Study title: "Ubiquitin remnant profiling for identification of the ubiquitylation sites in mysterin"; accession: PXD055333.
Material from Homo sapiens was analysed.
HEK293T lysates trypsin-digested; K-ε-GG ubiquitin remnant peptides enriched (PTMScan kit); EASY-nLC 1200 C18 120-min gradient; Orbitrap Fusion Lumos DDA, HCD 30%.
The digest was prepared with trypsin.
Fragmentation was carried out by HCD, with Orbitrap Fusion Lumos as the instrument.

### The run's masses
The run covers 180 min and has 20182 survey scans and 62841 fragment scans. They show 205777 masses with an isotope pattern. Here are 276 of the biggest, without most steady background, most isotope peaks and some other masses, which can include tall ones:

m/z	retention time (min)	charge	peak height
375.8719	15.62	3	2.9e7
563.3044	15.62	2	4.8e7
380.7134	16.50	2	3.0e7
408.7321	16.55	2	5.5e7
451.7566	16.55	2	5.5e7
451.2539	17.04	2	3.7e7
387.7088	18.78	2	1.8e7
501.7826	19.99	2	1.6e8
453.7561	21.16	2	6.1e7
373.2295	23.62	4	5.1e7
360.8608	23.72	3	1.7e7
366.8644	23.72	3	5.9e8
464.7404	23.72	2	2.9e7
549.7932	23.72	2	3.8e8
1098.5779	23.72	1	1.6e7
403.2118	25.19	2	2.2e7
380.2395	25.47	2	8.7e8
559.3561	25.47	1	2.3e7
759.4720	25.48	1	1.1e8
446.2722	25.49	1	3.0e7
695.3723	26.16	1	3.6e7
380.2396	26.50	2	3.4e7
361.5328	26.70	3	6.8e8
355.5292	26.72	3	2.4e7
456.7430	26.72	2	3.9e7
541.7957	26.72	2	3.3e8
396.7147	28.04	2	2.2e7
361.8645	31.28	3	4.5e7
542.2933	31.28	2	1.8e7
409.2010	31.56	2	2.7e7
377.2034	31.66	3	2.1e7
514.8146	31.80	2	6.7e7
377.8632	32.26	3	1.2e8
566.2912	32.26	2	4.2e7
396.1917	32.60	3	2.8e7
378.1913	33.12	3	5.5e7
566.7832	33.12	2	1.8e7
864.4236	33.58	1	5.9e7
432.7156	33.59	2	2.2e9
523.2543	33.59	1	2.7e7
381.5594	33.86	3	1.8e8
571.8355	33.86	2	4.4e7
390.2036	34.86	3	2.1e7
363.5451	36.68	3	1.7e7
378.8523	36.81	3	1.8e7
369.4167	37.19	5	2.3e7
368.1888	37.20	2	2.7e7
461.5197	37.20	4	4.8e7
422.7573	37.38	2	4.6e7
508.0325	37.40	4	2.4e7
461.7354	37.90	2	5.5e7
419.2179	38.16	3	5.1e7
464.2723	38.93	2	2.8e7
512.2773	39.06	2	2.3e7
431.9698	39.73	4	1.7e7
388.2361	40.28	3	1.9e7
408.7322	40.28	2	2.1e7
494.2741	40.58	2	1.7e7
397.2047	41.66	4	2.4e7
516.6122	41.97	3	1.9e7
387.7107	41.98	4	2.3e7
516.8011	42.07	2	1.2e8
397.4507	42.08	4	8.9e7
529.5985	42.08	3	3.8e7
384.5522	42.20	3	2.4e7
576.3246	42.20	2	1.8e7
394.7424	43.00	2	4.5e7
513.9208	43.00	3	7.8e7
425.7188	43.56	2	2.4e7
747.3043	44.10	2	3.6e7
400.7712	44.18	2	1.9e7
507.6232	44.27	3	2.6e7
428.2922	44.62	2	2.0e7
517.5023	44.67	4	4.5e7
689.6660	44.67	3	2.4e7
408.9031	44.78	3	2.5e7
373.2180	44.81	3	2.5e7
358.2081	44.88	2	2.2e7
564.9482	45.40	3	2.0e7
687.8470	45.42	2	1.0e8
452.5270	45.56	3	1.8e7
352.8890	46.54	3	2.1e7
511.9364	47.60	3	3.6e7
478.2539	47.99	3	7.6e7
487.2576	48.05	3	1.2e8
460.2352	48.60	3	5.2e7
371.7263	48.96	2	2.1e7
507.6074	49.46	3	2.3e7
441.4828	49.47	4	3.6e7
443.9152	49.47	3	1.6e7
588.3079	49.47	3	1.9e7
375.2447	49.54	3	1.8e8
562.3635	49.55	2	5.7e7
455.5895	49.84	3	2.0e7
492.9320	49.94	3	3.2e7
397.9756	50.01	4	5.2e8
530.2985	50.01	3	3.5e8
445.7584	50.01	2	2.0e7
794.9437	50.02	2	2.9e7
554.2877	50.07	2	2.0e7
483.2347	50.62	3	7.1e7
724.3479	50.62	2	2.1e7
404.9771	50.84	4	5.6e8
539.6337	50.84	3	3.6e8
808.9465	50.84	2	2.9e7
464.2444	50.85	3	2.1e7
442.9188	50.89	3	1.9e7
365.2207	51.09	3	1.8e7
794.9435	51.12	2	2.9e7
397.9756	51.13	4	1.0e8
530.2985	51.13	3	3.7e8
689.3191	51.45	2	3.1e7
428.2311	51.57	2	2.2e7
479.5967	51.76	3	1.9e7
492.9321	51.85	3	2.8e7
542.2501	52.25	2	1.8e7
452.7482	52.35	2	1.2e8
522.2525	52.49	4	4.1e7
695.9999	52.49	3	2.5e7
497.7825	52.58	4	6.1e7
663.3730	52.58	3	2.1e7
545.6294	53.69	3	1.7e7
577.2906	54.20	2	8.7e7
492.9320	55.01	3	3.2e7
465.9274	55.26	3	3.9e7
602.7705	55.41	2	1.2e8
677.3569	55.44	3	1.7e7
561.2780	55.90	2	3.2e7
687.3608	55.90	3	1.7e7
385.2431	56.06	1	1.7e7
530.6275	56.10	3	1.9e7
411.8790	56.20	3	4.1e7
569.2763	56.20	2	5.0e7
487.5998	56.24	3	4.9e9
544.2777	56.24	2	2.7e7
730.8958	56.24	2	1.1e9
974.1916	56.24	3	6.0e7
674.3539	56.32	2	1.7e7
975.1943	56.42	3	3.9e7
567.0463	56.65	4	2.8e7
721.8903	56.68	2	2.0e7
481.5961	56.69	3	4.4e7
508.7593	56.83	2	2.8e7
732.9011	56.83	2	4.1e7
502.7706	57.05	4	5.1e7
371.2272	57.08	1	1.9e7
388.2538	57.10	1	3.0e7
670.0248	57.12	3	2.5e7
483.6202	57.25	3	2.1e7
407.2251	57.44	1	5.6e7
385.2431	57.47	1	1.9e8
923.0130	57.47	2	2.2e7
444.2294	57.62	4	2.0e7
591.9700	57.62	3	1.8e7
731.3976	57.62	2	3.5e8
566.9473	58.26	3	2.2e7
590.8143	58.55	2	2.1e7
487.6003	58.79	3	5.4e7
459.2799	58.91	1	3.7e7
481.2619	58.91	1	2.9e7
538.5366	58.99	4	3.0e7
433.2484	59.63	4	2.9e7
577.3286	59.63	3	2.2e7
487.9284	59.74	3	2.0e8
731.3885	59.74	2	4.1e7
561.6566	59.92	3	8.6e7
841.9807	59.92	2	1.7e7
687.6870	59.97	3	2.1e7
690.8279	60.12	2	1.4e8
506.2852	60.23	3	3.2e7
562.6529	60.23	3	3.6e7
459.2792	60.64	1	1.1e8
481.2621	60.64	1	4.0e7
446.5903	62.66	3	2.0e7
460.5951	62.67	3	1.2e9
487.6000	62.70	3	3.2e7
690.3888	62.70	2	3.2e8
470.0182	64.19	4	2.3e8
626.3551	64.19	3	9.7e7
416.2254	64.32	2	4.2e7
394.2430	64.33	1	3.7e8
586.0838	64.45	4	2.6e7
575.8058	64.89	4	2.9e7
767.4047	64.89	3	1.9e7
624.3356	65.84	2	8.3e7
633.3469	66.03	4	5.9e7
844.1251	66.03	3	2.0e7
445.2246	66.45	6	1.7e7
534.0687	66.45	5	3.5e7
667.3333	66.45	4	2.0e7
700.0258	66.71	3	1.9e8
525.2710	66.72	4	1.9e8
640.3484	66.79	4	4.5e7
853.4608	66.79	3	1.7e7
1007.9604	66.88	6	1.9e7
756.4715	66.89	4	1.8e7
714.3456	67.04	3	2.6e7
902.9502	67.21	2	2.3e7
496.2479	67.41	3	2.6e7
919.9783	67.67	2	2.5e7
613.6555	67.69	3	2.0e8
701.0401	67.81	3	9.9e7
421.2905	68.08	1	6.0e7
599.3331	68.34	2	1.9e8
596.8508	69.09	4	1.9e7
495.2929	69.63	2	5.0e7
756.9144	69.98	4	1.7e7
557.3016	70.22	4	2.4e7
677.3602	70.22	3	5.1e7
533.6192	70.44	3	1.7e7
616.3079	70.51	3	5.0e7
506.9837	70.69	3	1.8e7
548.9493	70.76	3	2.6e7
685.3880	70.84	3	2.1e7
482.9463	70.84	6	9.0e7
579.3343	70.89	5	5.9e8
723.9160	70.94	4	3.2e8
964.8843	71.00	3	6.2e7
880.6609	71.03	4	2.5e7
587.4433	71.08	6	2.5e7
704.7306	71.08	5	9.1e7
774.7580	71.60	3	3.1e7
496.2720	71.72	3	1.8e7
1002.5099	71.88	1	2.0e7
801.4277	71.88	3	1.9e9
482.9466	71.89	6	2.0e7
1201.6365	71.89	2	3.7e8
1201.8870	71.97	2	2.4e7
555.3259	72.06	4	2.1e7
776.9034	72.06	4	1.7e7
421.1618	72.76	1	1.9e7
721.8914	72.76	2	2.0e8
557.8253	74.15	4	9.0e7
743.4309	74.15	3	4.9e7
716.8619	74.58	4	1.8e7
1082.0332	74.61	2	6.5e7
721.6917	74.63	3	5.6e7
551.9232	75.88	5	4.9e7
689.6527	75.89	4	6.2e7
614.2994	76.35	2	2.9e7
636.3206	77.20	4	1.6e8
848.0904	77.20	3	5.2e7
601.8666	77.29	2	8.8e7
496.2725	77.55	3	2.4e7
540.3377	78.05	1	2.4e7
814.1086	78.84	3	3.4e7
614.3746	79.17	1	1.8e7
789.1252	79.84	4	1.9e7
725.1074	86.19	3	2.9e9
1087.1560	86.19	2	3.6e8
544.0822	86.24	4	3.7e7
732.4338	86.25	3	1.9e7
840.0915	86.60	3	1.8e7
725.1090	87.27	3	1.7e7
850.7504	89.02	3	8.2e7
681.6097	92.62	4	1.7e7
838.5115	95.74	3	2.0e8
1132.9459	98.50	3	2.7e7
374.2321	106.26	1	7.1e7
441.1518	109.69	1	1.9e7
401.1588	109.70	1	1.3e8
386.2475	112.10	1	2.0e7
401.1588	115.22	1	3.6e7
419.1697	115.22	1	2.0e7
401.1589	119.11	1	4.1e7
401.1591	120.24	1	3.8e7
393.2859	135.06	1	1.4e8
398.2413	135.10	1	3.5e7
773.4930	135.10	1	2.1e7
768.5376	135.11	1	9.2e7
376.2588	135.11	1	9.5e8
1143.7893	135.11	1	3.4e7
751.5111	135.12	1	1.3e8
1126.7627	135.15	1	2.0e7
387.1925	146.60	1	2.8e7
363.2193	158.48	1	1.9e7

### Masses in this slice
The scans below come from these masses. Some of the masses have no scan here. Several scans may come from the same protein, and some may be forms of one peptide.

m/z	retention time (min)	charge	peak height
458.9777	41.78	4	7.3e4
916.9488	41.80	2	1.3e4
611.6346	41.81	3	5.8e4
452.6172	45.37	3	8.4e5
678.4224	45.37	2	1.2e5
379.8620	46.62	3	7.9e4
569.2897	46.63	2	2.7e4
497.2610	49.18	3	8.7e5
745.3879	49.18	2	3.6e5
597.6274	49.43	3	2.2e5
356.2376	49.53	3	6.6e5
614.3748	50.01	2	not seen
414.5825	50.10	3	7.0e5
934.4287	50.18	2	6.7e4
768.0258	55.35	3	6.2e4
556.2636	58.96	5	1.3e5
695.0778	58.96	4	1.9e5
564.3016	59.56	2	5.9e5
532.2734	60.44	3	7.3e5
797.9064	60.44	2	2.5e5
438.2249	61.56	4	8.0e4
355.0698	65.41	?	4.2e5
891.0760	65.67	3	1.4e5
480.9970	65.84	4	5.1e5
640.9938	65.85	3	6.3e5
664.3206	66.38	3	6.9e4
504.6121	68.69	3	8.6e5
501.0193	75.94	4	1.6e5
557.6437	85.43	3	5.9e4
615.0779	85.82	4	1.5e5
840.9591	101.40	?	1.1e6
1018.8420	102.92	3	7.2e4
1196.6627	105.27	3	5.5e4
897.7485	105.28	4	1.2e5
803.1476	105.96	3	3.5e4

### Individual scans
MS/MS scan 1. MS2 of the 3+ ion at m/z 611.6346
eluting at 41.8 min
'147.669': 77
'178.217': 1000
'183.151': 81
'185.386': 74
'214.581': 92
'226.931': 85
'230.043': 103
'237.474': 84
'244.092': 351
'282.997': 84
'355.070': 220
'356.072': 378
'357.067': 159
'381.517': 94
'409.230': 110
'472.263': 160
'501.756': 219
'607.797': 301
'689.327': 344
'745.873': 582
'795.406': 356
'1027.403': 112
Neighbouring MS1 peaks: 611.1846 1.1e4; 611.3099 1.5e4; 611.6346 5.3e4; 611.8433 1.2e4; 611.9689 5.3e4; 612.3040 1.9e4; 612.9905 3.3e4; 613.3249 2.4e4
Putative peptide: DQVIYPDGREDQK[+114.0429]R - fairly confident, 90%
Protein: ATP-binding cassette sub-family D member 3 (ABCD3, P28288)
Ion assignments: y11^2 at 745.873, y12^2 at 795.406, b2 at 244.092, y10^2 at 689.327, y9^2 at 607.797, y7^2 at 501.756

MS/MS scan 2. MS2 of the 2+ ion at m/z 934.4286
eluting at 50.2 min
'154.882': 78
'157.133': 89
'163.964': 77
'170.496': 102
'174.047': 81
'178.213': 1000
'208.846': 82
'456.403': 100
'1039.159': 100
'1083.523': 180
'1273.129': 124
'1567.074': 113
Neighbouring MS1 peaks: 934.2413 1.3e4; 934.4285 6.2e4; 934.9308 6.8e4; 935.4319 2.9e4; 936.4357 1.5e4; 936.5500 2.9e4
Putative peptide: AIEENNNFSK[+114.0429]MAEEK - tentative, 45%; or AIEENNNFSKMAEEK[+114.0429] - doubtful, 10%; or ALEENNNFSK[+114.0429]MAEEK - doubtful, 5%; or something else - tentative, 40%
Protein: Stathmin (STMN1, P16949) (or a close relative), if the peptide is right
Ion assignments (first sequence): y8 at 1083.523, a2 at 157.133

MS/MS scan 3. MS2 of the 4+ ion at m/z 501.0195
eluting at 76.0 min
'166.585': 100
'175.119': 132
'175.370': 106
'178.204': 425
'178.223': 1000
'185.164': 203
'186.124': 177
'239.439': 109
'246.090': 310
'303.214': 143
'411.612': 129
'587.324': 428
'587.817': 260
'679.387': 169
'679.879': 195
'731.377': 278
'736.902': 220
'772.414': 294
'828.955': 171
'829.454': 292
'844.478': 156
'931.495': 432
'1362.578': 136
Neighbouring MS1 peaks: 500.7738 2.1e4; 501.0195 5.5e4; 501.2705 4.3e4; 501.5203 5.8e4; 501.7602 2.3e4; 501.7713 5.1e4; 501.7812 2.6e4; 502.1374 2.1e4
Putative peptide: MNVLADALK[+114.0429]SINNAEKR - confident, 99%
Protein: Small ribosomal subunit protein uS8 (RPS15A, P62244)
Ion assignments: y8 at 931.495, y9^2 at 587.324, b2 at 246.090, y13^2 at 772.414, y14^2 M+1 at 829.454, y6 at 731.377, y12^2 at 736.902, y14^2 at 828.955, y11^2 at 679.387, y7 at 844.478, y2 at 303.214, y1 at 175.119

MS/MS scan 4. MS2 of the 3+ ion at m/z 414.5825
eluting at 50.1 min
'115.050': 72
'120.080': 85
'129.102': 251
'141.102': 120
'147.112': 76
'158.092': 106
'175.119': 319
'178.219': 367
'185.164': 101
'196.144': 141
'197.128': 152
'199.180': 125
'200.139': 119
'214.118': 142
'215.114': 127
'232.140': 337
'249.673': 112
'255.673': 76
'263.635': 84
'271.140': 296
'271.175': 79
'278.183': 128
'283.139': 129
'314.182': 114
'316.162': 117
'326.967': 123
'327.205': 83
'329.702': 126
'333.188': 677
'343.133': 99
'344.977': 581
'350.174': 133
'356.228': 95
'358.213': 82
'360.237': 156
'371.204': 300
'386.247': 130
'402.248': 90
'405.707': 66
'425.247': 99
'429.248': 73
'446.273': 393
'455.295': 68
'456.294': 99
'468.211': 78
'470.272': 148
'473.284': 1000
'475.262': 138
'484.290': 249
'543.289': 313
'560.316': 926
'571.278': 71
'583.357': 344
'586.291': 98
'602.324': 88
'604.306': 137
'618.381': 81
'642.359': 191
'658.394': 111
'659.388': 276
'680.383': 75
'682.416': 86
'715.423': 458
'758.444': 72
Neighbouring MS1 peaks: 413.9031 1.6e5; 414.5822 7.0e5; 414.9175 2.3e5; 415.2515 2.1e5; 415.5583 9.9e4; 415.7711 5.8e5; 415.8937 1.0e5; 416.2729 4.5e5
Putative peptide: AGK[+114.0429]IVVNLTGR - confident, 99%
Protein: Small ribosomal subunit protein uS8 (RPS15A, P62244)
Ion assignments: y5 at 560.316, y3 at 333.188, y4 at 446.273, b5 at 583.357, y2 at 232.140, y1 at 175.119, y5-NH3 at 543.289, b3 at 371.204, y6 at 659.388, b4 at 484.290, y6-NH3 at 642.359, internal VN at 214.118, y2-NH3 at 215.114, y3-NH3 at 316.162, y1-NH3 at 158.092, a4 at 456.294, internal K[+114.0429]I at 356.228, b6 at 682.416, internal VNL at 327.205, y4-NH3 at 429.248, y7 at 758.444, internal K[+114.0429]IV at 455.295

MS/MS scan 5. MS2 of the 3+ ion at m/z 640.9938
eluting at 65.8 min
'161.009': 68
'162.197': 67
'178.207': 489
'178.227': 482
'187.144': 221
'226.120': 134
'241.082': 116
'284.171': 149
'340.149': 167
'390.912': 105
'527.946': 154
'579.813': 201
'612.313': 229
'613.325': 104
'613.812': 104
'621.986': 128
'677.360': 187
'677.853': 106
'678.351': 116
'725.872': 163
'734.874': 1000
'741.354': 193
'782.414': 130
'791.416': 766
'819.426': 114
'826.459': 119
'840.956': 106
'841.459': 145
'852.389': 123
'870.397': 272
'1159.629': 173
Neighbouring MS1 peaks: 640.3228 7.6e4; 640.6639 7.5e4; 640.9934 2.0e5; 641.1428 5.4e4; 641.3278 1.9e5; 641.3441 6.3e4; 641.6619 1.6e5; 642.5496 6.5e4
Putative peptide: [-17.0265]-QEVIDKLK[+114.0429]EEAEQHK - tentative, 50%; or [-17.0265]-QEVIDK[+114.0429]LKEEAEQHK - tentative, 50%
Protein: NF-kappa-B essential modulator (IKBKG, Q9Y6K9)
Ion assignments (first sequence): y11^2 at 734.874, y12^2 at 791.416, y7 at 870.397, y5 at 612.313, y6 at 741.354, y10^2 at 677.360, b3 at 340.149, y11-H2O^2 at 725.872, y12^3 at 527.946, y2 at 284.171, y13^2 M+1 at 841.459, y12-H2O^2 at 782.414, y7-H2O at 852.389, b2 at 241.082, b6-H2O at 678.351, y13^2 at 840.956

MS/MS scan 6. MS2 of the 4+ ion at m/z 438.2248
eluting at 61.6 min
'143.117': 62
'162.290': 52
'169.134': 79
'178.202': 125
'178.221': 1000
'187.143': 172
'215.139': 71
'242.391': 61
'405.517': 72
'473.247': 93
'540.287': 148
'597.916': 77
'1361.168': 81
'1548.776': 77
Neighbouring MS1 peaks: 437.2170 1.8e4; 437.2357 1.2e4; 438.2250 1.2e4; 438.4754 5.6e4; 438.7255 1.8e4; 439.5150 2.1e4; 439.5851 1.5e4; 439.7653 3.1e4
Putative peptide: TLMMNTLYK[+114.0429]LHDR - fairly confident, 90%
Protein: Inner nuclear membrane protein Man1 (LEMD3, Q9Y2U8)
Ion assignments: a2 at 187.143, y4 at 540.287, y6^2 at 473.247, b2 at 215.139

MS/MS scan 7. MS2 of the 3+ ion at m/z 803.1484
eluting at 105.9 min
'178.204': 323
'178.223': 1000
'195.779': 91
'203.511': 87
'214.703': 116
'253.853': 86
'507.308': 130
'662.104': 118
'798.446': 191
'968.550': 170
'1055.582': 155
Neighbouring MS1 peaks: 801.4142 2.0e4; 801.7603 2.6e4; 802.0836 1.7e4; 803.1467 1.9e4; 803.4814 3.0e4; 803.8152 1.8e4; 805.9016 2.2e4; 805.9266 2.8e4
Putative peptide: IK[+114.0429]TTVLTAALLLSGIPAEVINR - tentative, 60%; or something else - tentative, 40%
Protein: Guided entry of tail-anchored proteins factor CAMLG (CAMLG, P49069), if the peptide is right
Ion assignments: y7 at 798.446, y9 at 968.550, y10 at 1055.582, b9^2 at 507.308

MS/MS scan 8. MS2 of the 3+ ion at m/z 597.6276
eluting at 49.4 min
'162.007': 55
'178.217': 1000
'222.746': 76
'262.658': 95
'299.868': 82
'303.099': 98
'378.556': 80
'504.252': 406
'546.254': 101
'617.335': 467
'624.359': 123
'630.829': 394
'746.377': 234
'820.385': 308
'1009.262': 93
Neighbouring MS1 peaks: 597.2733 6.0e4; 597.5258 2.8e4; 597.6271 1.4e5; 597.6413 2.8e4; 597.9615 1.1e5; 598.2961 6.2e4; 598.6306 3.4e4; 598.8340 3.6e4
Putative peptide: KDEPDAFK[+114.0429]ELGTGNR - doubtful, 35%; or K[+114.0429]DEPDAFKELGTGNR - doubtful, 25%; or something else - tentative, 40%
Protein: Prolyl 4-hydroxylase subunit alpha-1 (P4HA1, P13674), if the peptide is right
Ion assignments (first sequence): y6 at 617.335, y5 at 504.252, y7 at 746.377

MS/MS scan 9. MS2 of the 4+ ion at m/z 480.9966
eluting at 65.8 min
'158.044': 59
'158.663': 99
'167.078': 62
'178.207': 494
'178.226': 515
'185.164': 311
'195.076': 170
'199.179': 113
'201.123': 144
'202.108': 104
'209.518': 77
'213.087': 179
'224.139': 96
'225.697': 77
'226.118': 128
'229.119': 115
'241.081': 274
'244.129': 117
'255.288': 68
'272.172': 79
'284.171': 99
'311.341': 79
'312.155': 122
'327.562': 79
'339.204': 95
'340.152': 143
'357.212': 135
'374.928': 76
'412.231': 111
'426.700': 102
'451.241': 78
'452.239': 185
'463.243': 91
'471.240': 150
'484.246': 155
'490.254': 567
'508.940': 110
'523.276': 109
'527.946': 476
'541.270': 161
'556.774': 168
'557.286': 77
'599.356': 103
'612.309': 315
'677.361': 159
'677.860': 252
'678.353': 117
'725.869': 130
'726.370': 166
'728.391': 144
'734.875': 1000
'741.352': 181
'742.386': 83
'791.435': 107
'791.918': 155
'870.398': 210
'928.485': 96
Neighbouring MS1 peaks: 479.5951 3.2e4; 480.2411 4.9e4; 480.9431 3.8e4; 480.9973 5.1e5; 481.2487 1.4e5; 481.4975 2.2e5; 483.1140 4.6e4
Putative peptide: [-17.0265]-QEVIDKLK[+114.0429]EEAEQHK - fairly confident, 90%; or [-17.0265]-QEVIDK[+114.0429]LKEEAEQHK - doubtful, 10%
Protein: NF-kappa-B essential modulator (IKBKG, Q9Y6K9)
Ion assignments (first sequence): y11^2 at 734.875, y11^3 at 490.254, y12^3 at 527.946, y5 at 612.309, b2 at 241.081, y10^2 M+1 at 677.860, y7 at 870.398, y6 at 741.352, a2 at 213.087, y8^2 at 556.774, y11-NH3^2 at 726.370, y4 at 541.270, y10^2 at 677.361, internal EV-CO at 201.123, b3 at 340.152, internal IDK at 357.212, y11-H2O^2 at 725.869, a3 at 312.155, b6-H2O at 678.353, internal DK at 244.129, internal EV at 229.119, y3 at 412.231, b7-H2O at 791.435, internal DKLK[+114.0429] at 599.356, y7-H2O^2 at 426.700, y2 at 284.171

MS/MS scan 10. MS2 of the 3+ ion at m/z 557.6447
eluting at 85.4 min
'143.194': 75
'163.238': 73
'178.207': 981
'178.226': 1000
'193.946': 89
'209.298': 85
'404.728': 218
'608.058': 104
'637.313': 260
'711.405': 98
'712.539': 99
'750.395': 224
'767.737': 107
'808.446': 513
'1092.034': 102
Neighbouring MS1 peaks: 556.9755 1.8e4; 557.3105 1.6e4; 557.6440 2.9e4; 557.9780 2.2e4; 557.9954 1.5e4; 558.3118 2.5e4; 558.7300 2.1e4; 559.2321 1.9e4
Putative peptide: HEAWLLLPFFK[+114.0429]R - fairly confident, 90%
Protein: Serine/threonine-protein kinase 16 (STK16, O75716)
Ion assignments: y5 at 808.446, b5 at 637.313, b6 at 750.395, y5^2 at 404.728, y4 at 711.405

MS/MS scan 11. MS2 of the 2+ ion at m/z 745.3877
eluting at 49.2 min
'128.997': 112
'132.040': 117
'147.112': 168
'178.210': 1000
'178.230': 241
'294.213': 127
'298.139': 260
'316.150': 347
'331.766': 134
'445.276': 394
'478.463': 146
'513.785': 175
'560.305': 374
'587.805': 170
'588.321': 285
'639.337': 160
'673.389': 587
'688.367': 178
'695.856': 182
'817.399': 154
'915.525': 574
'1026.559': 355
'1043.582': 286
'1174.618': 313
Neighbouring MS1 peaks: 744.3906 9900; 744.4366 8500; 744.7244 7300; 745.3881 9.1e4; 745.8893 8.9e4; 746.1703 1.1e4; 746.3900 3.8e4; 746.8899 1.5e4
Putative peptide: VSEMQK[+114.0429]LDAQVK - confident, 99%
Protein: Dolichyl-diphosphooligosaccharide--protein glycosyltransferase subunit 1 (RPN1, P04843)
Ion assignments: y6 at 673.389, y7 at 915.525, y4 at 445.276, y5 at 560.305, y8-NH3 at 1026.559, b3 at 316.150, y9 at 1174.618, y8 at 1043.582, b3-H2O at 298.139, y11^2 at 695.856, y8-NH3^2 at 513.785, y1 at 147.112, b6 at 817.399

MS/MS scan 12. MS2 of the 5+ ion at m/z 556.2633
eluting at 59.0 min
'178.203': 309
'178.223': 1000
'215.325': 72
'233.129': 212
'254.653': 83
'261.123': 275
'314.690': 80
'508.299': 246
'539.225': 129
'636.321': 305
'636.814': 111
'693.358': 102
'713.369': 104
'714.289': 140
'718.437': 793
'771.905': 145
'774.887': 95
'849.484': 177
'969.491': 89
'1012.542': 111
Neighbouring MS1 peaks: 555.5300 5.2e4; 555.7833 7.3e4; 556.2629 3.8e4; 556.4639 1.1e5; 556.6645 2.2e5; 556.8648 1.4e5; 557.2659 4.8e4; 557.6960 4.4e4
Putative peptide: SHNEAC[+57.0215]QENK[+114.0429]DLQPYMPIPHVR - fairly confident, 90%
Protein: Inner nuclear membrane protein Man1 (LEMD3, Q9Y2U8)
Ion assignments: y6 at 718.437, y4 at 508.299, y7 at 849.484, b11^2 at 714.289, b5 at 539.225, y8 at 1012.542, y4^2 at 254.653

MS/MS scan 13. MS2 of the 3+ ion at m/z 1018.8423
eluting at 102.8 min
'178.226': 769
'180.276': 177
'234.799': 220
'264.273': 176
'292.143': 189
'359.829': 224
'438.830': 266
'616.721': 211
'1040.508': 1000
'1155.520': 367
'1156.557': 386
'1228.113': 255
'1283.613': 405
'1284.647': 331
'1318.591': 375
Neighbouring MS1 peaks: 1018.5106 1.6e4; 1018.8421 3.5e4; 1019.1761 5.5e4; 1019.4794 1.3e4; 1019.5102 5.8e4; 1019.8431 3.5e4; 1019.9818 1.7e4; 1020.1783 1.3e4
Putative peptide: SALTVQFVTGTFIEK[+114.0429]YDPTIEDFYR - tentative, 60%; or something else - tentative, 40%
Protein: Ras-related protein Rap-2c (RAP2C, Q9Y3L5) (or a close relative), if the peptide is right
Ion assignments: y8 at 1040.508, y20-NH3^2 at 1283.613, y10 at 1318.591, y9 at 1155.520, b21^2 at 1228.113

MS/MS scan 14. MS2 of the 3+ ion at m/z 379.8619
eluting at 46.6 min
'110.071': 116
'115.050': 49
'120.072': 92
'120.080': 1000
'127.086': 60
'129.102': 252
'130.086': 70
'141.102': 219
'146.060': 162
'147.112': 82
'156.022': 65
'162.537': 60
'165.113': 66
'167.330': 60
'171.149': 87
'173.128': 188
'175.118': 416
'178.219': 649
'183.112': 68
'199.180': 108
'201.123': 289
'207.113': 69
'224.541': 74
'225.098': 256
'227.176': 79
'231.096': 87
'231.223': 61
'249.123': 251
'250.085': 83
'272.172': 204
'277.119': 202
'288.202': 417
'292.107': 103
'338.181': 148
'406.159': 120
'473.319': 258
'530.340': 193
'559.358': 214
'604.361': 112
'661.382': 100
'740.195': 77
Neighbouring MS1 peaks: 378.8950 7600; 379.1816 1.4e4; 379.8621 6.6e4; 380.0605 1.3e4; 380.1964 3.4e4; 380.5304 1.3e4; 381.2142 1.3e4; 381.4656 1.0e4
Putative peptide: FEEAMK[+114.0429]LR - fairly confident, 90%
Protein: Guided entry of tail-anchored proteins factor CAMLG (CAMLG, P49069)
Ion assignments: immonium F at 120.080, y2 at 288.202, y1 at 175.118, a2 at 249.123, b2 at 277.119, y3 at 530.340, b3 at 406.159, y4 at 661.382

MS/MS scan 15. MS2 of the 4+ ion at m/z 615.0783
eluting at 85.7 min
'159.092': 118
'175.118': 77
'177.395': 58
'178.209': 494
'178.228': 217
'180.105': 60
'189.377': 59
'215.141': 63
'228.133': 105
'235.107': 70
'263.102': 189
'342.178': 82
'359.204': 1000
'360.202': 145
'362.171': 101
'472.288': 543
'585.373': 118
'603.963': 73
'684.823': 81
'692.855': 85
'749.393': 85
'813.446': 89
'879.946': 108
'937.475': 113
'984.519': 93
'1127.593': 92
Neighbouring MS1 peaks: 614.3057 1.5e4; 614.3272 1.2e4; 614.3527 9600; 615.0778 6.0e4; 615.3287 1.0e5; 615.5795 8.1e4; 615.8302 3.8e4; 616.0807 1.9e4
Putative peptide: FDVQLK[+114.0429]DLEKWQNNLLPSR - tentative, 50%; or FDVQLKDLEK[+114.0429]WQNNLLPSR - tentative, 45%
Protein: Small ribosomal subunit protein uS8 (RPS15A, P62244)
Ion assignments (first sequence): y3 at 359.204, y4 at 472.288, b2 at 263.102, immonium W at 159.092, y5 at 585.373, b13^2 at 879.946, y4-NH3^2 at 228.133, b3 at 362.171, y15^2 at 984.519, y9 at 1127.593, y7 at 813.446, y3-NH3 at 342.178, y1 at 175.118, a2 at 235.107, y3^2 at 180.105

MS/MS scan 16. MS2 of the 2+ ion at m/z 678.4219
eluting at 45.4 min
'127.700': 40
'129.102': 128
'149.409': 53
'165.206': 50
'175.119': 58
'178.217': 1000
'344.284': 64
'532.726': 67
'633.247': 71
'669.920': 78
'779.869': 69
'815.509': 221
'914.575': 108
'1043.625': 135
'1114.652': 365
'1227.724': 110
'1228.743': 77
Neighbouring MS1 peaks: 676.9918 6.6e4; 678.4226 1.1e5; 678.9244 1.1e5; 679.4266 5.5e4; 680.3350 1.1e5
Putative peptide: KLAEVTK[+114.0429]VVVR - confident, 99%
Protein: Ribonucleoside-diphosphate reductase large subunit (RRM1, P23921)
Ion assignments: y9 at 1114.652, y6 at 815.509, y8 at 1043.625, y10 at 1227.724, y7 at 914.575, precursor-NH3^2 at 669.920, y1 at 175.119

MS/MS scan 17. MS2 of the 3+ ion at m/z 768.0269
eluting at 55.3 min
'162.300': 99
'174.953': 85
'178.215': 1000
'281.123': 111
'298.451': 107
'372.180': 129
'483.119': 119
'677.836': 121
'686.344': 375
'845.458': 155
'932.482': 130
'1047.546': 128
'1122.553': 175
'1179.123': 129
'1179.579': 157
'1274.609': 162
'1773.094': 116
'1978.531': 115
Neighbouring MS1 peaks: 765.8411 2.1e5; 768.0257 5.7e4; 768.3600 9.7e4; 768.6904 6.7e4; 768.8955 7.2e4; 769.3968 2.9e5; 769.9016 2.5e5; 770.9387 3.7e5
Putative peptide: ENMAK[+114.0429]ENPPMNSPC[+57.0215]QITVK - tentative, 60%; or something else - tentative, 40%
Protein: Ubiquitin carboxyl-terminal hydrolase 16 (USP16, Q9Y5T5), if the peptide is right
Ion assignments: y12^2 at 686.344, y11 at 1274.609, y7 at 845.458, y8 at 932.482, y12-NH3^2 at 677.836

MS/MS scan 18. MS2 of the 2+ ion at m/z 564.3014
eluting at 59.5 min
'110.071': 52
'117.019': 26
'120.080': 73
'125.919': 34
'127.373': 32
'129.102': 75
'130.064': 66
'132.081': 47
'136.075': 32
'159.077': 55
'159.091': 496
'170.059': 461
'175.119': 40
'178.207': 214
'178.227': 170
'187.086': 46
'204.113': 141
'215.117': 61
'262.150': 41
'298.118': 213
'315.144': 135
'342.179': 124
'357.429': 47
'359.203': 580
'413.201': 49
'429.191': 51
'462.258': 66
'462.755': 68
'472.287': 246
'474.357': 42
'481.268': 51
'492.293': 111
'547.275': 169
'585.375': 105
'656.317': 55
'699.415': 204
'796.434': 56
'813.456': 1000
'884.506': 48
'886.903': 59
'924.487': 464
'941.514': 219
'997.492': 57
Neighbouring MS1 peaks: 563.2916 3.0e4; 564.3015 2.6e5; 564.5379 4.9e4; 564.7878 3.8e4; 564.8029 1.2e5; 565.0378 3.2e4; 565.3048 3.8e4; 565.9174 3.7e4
Putative peptide: WQNNLLPSR - confident, 99%
Protein: Small ribosomal subunit protein uS8 (RPS15A, P62244)
Ion assignments: y7 at 813.456, y3 at 359.203, immonium W at 159.091, y8-NH3 at 924.487, y4 at 472.287, y8 at 941.514, b2-NH3 at 298.118, y6 at 699.415, b2 at 315.144, y3-NH3 at 342.179, y5 at 585.375, y8-H2O^2 at 462.258, y7-NH3 at 796.434, b5 at 656.317, b3 at 429.191, y2 at 262.150, y1 at 175.119

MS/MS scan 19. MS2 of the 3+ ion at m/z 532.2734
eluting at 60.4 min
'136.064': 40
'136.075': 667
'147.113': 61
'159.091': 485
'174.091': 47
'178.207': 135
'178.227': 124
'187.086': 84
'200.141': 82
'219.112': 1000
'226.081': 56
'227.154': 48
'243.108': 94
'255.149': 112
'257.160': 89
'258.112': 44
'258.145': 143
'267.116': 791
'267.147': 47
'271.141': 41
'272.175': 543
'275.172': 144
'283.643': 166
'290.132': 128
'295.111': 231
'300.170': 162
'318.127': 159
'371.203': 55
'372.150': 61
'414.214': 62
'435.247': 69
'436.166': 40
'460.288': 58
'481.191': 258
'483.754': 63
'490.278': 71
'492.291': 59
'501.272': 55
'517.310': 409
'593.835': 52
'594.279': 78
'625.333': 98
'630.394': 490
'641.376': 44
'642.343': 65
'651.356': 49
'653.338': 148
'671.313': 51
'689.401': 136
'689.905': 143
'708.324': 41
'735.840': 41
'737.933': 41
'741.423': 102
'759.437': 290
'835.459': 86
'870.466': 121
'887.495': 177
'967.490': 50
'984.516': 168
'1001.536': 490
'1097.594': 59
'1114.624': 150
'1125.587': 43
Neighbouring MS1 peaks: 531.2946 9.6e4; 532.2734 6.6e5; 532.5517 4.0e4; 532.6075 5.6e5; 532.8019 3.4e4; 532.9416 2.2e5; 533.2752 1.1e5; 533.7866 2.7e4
Putative peptide: YMWINQELK[+114.0429]QK - confident, 99%
Protein: Kinesin-like protein KIF7 (KIF7, Q2M1P5)
Ion assignments: a2 at 267.116, immonium Y at 136.075, internal WI-CO at 272.175, y4 at 630.394, y7 at 1001.536, immonium W at 159.091, y3 at 517.310, y5 at 759.437, b3 at 481.191, b2 at 295.111, y6 at 887.495, y7-NH3 at 984.516, internal WI at 300.170, internal MW at 318.127, y8 at 1114.624, y2 at 275.172, y2-NH3 at 258.145, internal MW-CO at 290.132, y6-NH3 at 870.466, y5-H2O at 741.423, internal NQ at 243.108, y2-H2O at 257.160, b4 at 594.279, y6-H2O^2 at 435.247, y9-NH3^2 at 642.343, internal WIN at 414.214, y1 at 147.113, internal NQE at 372.150, y8-NH3 at 1097.594, y7^2 at 501.272, internal K[+114.0429]Q at 371.203, b5 at 708.324

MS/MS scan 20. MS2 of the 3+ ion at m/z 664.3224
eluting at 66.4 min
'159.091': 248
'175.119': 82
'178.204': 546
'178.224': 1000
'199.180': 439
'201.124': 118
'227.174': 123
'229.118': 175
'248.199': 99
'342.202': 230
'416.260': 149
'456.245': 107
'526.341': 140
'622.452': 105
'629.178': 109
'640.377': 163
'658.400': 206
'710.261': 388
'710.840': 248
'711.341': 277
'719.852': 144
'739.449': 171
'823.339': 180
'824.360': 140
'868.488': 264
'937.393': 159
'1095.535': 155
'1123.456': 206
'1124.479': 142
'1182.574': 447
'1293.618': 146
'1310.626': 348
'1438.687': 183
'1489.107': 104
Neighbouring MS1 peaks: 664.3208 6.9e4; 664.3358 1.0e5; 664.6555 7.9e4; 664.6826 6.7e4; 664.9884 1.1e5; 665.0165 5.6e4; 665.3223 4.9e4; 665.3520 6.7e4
Putative peptide: K[+114.0429]ALVNVEWNIC[+57.0215]QDC[+57.0215]K - confident, 99%
Protein: Ubiquitin carboxyl-terminal hydrolase 16 (USP16, Q9Y5T5)
Ion assignments: y5 at 710.261, b7 at 868.488, immonium W at 159.091, y8 at 1123.456, y6 at 823.339, b6 at 739.449, b5 at 640.377, y7 at 937.393, b4 at 526.341

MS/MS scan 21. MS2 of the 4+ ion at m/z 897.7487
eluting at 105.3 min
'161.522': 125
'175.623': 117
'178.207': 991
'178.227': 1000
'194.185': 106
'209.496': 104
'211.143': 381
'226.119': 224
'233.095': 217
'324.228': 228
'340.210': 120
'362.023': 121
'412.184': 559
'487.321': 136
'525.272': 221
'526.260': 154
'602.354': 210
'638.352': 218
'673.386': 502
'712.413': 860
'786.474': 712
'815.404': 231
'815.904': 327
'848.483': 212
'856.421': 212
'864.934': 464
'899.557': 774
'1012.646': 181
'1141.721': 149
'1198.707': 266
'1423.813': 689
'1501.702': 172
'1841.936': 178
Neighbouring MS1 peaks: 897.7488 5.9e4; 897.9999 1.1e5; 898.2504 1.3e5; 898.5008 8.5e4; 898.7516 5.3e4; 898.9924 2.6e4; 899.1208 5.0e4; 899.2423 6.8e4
Putative peptide: TMVSQQEK[+114.0429]GIEGVQVIPLIPGAGEIIIADNIIK - fairly confident, 90%
Protein: ATP-binding cassette sub-family D member 3 (ABCD3, P28288)
Ion assignments: y14^2 at 712.413, y8 at 899.557, y7 at 786.474, y14 at 1423.813, internal PGAGE at 412.184, y6 at 673.386, b15^2 at 864.934, internal IP at 211.143, b14^2 M+1 at 815.904, y11 at 1198.707, b14^2 at 815.404, internal IPL at 324.228, internal PGA at 226.119, b2 at 233.095, b15-NH3^2 at 856.421, y5 at 602.354, y9 at 1012.646, b16 at 1841.936, b13 at 1501.702, y4 at 487.321

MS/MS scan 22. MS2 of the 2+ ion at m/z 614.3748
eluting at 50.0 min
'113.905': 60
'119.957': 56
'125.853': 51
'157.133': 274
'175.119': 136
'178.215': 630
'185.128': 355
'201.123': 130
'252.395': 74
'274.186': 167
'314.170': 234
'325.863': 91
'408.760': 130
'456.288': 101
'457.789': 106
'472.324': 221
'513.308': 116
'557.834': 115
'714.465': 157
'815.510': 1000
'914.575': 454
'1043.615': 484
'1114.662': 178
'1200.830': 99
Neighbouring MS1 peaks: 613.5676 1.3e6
Against scan 16, the neutral mass is about 128.09 Da lighter. The peaks in common include scan 16's y1, y6, y7, y8 and y9.
Putative peptide: LAEVTK[+114.0429]VVVR - confident, 99%
Protein: Ribonucleoside-diphosphate reductase large subunit (RRM1, P23921)
Ion assignments: y6 at 815.510, y8 at 1043.615, y7 at 914.575, b2 at 185.128, a2 at 157.133, b3 at 314.170, y4 at 472.324, y9 at 1114.662, y2 at 274.186, y5 at 714.465, y1 at 175.119, internal VT at 201.123, y8-H2O^2 at 513.308, y9^2 at 557.834, y7^2 at 457.789

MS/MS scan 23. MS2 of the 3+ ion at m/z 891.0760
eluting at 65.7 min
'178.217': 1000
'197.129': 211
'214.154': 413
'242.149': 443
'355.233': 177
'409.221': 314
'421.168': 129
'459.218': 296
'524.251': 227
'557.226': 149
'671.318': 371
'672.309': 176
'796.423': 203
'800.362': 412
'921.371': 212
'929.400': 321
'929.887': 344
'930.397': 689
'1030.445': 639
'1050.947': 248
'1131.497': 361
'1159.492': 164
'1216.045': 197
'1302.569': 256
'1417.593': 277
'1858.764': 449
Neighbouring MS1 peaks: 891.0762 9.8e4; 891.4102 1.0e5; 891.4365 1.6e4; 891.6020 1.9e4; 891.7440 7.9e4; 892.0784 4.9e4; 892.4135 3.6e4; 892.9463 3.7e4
Putative peptide: QLISEK[+114.0429]PSQEDGNTTEEFDSFR - confident, 99%
Protein: Guided entry of tail-anchored proteins factor CAMLG (CAMLG, P49069)
Ion assignments: y16^2 M+1 at 930.397, y8 at 1030.445, y16 at 1858.764, b2 at 242.149, a2 at 214.154, y6 at 800.362, y5 at 671.318, y9 at 1131.497, y16^2 at 929.887, y7 at 929.400, y3 at 409.221, internal SEK[+114.0429] at 459.218, y12 at 1417.593, y11 at 1302.569, y17^2 at 1050.947, y4 at 524.251, y16-NH3^2 at 921.371, b6-NH3 at 796.423, b3 at 355.233

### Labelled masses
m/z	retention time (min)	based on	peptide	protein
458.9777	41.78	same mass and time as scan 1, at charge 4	DQVIYPDGREDQK[+114.0429]R	ABCD3
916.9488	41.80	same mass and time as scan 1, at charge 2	DQVIYPDGREDQK[+114.0429]R	ABCD3
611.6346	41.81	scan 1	DQVIYPDGREDQK[+114.0429]R	ABCD3
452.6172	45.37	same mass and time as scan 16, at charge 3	KLAEVTK[+114.0429]VVVR	RRM1
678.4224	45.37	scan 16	KLAEVTK[+114.0429]VVVR	RRM1
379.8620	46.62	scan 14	FEEAMK[+114.0429]LR	CAMLG
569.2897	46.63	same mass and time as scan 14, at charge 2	FEEAMK[+114.0429]LR	CAMLG
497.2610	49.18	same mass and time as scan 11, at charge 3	VSEMQK[+114.0429]LDAQVK	RPN1
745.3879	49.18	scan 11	VSEMQK[+114.0429]LDAQVK	RPN1
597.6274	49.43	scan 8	KDEPDAFK[+114.0429]ELGTGNR (only a guess)	P4HA1, if the peptide is right
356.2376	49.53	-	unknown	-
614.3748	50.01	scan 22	LAEVTK[+114.0429]VVVR	RRM1
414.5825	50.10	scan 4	AGK[+114.0429]IVVNLTGR	RPS15A
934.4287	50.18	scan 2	AIEENNNFSK[+114.0429]MAEEK (only a guess)	STMN1 (or a close relative), if the peptide is right
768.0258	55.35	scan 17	ENMAK[+114.0429]ENPPMNSPC[+57.0215]QITVK (uncertain)	USP16, if the peptide is right
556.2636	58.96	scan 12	SHNEAC[+57.0215]QENK[+114.0429]DLQPYMPIPHVR	LEMD3
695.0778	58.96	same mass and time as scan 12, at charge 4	SHNEAC[+57.0215]QENK[+114.0429]DLQPYMPIPHVR	LEMD3
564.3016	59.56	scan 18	WQNNLLPSR	RPS15A
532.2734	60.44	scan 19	YMWINQELK[+114.0429]QK	KIF7
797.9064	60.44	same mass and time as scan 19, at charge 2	YMWINQELK[+114.0429]QK	KIF7
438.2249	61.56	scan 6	TLMMNTLYK[+114.0429]LHDR	LEMD3
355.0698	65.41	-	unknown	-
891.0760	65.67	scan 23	QLISEK[+114.0429]PSQEDGNTTEEFDSFR	CAMLG
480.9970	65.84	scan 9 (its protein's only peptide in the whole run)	[-17.0265]-QEVIDKLK[+114.0429]EEAEQHK (site uncertain)	IKBKG (rests on one peptide)
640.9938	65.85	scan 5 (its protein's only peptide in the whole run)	[-17.0265]-QEVIDKLK[+114.0429]EEAEQHK (site uncertain)	IKBKG (rests on one peptide)
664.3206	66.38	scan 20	K[+114.0429]ALVNVEWNIC[+57.0215]QDC[+57.0215]K	USP16
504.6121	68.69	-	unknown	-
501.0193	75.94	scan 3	MNVLADALK[+114.0429]SINNAEKR	RPS15A
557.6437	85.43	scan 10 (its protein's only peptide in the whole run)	HEAWLLLPFFK[+114.0429]R	STK16 (rests on one peptide)
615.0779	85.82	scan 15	FDVQLK[+114.0429]DLEKWQNNLLPSR (site uncertain)	RPS15A
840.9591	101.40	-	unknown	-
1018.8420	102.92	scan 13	SALTVQFVTGTFIEK[+114.0429]YDPTIEDFYR (uncertain)	RAP2C (or a close relative), if the peptide is right
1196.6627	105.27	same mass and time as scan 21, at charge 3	TMVSQQEK[+114.0429]GIEGVQVIPLIPGAGEIIIADNIIK	ABCD3
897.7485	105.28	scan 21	TMVSQQEK[+114.0429]GIEGVQVIPLIPGAGEIIIADNIIK	ABCD3
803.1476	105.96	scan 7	IK[+114.0429]TTVLTAALLLSGIPAEVINR (uncertain)	CAMLG, if the peptide is right

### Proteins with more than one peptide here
- Scans 1 and 21: 2 peptides of ATP-binding cassette sub-family D member 3 (ABCD3, P28288). These scans cover residues 409-441 and 521-534 of its 659 residues.
- Scans 3, 4, 15 and 18: 4 peptides of Small ribosomal subunit protein uS8 (RPS15A, P62244). These scans cover residues 4-20, 58-68 and 79-97 of its 130 residues.
- Scans 6 and 12: 2 peptides of Inner nuclear membrane protein Man1 (LEMD3, Q9Y2U8). These scans cover residues 525-537 and 679-700 of its 911 residues.
- Scans 14 and 23: 2 peptides of Guided entry of tail-anchored proteins factor CAMLG (CAMLG, P49069). These scans cover residues 159-166 and 168-189 of its 296 residues. Scan 7 may belong here too.
- Scans 16 and 22: 2 peptides of Ribonucleoside-diphosphate reductase large subunit (RRM1, P23921). These scans cover residues 465-475 of its 792 residues.